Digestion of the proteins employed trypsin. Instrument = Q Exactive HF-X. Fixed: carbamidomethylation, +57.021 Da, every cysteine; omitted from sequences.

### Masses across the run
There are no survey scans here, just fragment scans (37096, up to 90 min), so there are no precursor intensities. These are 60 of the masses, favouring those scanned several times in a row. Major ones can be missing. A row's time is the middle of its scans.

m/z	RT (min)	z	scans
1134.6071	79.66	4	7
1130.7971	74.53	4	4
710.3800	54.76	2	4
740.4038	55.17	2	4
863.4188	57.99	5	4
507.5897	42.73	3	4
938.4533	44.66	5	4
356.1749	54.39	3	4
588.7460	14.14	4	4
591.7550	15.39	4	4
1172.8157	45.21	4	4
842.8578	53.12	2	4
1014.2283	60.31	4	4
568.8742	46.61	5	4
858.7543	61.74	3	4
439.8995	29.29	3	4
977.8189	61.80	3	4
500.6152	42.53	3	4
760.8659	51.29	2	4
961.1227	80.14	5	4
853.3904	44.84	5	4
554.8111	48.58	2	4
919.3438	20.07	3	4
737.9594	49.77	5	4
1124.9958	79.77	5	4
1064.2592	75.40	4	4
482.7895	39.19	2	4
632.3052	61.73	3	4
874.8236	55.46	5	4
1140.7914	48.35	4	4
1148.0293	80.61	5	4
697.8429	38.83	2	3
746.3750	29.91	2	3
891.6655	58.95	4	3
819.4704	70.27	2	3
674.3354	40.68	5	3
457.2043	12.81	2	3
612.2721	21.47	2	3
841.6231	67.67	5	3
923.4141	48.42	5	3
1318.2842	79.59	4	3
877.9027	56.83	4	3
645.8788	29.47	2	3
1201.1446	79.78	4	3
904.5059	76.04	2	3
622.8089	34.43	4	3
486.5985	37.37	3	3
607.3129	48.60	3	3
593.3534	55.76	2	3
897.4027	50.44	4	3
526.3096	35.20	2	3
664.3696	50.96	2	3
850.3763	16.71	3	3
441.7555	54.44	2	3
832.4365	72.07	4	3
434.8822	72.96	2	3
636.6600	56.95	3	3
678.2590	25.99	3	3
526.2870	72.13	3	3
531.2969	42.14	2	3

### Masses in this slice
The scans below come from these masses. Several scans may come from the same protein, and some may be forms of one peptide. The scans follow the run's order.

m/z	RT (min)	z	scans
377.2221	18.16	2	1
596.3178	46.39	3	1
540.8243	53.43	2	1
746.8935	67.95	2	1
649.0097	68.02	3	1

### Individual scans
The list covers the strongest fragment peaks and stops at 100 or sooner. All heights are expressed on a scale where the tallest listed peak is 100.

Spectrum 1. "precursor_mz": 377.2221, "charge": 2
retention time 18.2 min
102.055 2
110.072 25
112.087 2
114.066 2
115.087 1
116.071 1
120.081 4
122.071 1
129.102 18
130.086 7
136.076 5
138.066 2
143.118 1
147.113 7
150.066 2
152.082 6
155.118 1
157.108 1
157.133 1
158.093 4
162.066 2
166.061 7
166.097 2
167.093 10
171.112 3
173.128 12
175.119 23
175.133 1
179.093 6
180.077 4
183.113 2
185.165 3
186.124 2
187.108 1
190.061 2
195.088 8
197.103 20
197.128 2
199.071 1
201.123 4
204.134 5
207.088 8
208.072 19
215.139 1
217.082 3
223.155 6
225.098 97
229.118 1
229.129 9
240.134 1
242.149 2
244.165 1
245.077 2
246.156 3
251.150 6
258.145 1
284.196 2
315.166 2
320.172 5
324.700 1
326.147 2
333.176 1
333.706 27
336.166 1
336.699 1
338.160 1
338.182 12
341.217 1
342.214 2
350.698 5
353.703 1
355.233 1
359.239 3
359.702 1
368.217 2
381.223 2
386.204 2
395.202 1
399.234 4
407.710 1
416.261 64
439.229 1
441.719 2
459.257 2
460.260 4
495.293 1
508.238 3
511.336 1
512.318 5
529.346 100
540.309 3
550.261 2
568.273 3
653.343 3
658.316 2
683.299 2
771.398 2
Labelled peaks:
y1	175.119
y2	246.156
y3	359.239
y4	416.261
b2	251.150
b3	338.182
b4	395.202
y1-H2O	157.108
y1-NH3	158.093
y2-NH3	229.129
y3-NH3	342.214
y4-NH3	399.234
b3-H2O	320.172
a2	223.155
precursor-H2O 2+	368.217
internal LSG-H2O	240.134
internal GIA	242.149
internal LSG	258.145
imm(H)	110.072
imm(R-NH3)	112.087
Peptide matches:
- HLSGIAR, probability 15%
- HLSGLAR, probability 15%
- something unlisted, probability 70%

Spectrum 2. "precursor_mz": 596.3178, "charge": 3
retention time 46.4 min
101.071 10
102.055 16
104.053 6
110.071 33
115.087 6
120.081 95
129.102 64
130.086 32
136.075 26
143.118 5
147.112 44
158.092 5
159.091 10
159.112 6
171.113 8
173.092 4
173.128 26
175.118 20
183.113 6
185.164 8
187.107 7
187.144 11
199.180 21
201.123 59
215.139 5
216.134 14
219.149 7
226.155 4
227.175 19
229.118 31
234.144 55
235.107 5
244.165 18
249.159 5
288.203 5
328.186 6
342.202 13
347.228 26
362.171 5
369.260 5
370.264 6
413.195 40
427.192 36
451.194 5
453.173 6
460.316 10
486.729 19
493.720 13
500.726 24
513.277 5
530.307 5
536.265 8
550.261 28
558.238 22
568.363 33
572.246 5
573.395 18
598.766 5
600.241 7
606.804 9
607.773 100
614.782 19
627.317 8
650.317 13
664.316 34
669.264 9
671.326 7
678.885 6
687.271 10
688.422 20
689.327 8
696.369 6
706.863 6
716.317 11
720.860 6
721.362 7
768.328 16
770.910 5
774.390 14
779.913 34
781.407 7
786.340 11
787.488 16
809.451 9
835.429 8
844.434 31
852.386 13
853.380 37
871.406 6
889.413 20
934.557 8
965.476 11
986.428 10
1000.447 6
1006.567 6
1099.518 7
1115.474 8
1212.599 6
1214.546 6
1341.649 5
Labelled peaks:
y1	147.112
y2	234.144
y3	347.228
y4	460.316
y5	573.395
y6	688.422
y7	787.488
y8	934.557
y11 2+	678.885
y13 2+	779.913
y14 2+	844.434
b2	229.118
b6	716.317
b7	853.380
b7 2+	427.192
b8	1000.447
b8 2+	500.726
b9	1099.518
b9 2+	550.261
b10	1214.546
b10 2+	607.773
b11 2+	664.316
b12 2+	720.860
y1-H2O	129.102
y1-NH3	130.086
y2-H2O	216.134
y13-H2O 2+	770.910
y14-H2O 2+	835.429
b10-H2O 2+	598.766
a2	201.123
internal LL-CO	199.180
internal LL	227.175
internal VDL	328.186
internal DLL	342.202
internal FVD	362.171
imm(E)	102.055
imm(H)	110.071
imm(F)	120.081
b12 2+ iso1	721.362
Peptide matches:
- VESDREHFVDLLLSK, probability 99%

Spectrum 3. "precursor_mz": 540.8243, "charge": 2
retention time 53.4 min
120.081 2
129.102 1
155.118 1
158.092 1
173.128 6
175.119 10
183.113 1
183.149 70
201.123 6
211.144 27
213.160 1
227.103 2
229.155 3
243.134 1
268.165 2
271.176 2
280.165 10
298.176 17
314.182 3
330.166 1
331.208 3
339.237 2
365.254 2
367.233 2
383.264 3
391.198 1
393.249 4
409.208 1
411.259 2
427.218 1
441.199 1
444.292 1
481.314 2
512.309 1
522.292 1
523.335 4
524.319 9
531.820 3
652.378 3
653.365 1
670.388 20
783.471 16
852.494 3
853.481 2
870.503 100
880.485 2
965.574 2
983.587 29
Labelled peaks:
y1	175.119
y3	331.208
y4	444.292
y5 2+	271.176
y6	670.388
y7	783.471
y8	870.503
y9	983.587
b2	211.144
b3	298.176
b4	411.259
y1-NH3	158.092
y3-NH3	314.182
y5-NH3	524.319
y6-H2O	652.378
y6-NH3	653.365
y8-H2O	852.494
y8-NH3	853.481
y9-H2O	965.574
b3-H2O	280.165
b4-H2O	393.249
b5-H2O	522.292
a2	183.149
a4	383.264
precursor-H2O 2+	531.820
internal LS-CO	173.128
internal LS-H2O	183.113
internal LS	201.123
internal EP	227.103
internal IE	243.134
internal PIG	268.165
internal SIE	330.166
internal PIGV	367.233
internal SIEP	427.218
Peptide matches:
- PLSIEPIGVR, probability 99%

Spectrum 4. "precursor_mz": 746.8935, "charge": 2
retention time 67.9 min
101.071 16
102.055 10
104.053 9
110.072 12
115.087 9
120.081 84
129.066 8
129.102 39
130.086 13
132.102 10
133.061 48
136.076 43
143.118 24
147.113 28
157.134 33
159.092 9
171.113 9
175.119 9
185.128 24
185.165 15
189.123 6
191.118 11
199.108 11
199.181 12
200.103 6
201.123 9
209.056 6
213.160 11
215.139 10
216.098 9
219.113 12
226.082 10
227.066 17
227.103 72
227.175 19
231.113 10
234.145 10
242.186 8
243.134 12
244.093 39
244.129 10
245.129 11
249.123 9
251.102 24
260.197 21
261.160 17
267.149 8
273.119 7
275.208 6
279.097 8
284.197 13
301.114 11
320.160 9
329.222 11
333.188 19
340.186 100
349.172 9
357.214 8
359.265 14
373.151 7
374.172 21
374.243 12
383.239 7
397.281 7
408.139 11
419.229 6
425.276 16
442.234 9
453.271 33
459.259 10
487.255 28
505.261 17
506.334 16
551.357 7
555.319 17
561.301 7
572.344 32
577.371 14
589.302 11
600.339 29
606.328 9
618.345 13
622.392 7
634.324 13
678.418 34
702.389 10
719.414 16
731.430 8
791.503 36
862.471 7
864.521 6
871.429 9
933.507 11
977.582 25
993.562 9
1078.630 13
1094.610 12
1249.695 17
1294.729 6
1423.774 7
Labelled peaks:
y1	147.113
y2	260.197
y3	359.265
y4	506.334
y5	577.371
y6	678.418
y7	791.503
y8	977.582
y9	1078.630
y11	1249.695
b2	244.093
b3	301.114
y1-H2O	129.102
y1-NH3	130.086
y2-H2O	242.186
b2-H2O	226.082
b2-NH3	227.066
a2	216.098
a3	273.119
internal TAF	320.160
internal TAFV	419.229
imm(Q)	101.071
imm(F)	120.081
imm(W)	159.092
Peptide matches:
- [+27.9949]-SQGNTWLTAFVLK, probability 50%
- S[+27.9949]QGNTWLTAFVLK, probability 35%
- something unlisted, probability 15%

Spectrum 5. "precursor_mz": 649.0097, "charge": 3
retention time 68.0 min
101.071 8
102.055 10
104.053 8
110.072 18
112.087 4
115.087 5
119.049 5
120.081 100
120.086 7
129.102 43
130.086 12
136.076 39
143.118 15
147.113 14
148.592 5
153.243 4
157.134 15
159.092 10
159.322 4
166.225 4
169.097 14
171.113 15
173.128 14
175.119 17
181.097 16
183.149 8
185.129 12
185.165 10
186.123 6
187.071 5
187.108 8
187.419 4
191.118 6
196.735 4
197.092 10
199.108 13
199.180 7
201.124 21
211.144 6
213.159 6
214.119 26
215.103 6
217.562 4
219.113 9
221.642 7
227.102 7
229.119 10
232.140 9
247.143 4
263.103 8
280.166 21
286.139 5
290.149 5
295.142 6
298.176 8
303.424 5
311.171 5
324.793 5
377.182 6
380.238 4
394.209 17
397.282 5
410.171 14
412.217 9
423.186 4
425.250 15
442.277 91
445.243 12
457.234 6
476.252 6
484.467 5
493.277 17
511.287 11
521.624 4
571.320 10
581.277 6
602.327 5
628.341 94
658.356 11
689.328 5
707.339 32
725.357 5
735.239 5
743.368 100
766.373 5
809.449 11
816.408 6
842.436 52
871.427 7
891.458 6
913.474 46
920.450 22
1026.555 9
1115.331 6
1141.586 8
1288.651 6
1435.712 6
Labelled peaks:
y1	175.119
y2	232.140
y4	442.277
y4 2+	221.642
y5	571.320
y6	628.341
y7	743.368
y8	842.436
y9	913.474
y10	1026.555
b2	214.119
b3	311.171
b4	412.217
b5	511.287
b6	658.356
y4-NH3	425.250
y7-H2O	725.357
b2-NH3	197.092
b4-H2O	394.209
b5-H2O	493.277
a2	186.123
internal AV-CO	143.118
internal IA-CO	157.134
internal AV	171.113
internal TV-CO	173.128
internal PT-H2O	181.097
internal PL-CO	183.149
internal IA	185.129
internal GE	187.071
internal VD-CO	187.108
internal PT	199.108
internal TV	201.124
internal PL	211.144
internal VD	215.103
internal EP	227.102
internal VF	247.143
internal PTV-H2O	280.166
internal AVD	286.139
internal FF	295.142
internal PTV	298.176
internal PTVF	445.243
imm(E)	102.055
imm(R-NH3)	112.087
imm(F)	120.081
Peptide matches:
- VNPTVFFNIAVDGEPLGR, probability 99%

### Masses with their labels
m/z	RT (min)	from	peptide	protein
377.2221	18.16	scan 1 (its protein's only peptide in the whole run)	HLSGIAR (only a guess)	PDCL3, if the peptide is right (rests on one peptide)
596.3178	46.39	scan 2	VESDREHFVDLLLSK	-
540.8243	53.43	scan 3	PLSIEPIGVR	CP
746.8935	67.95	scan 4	[+27.9949]-SQGNTWLTAFVLK (site uncertain)	-
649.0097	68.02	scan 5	VNPTVFFNIAVDGEPLGR	-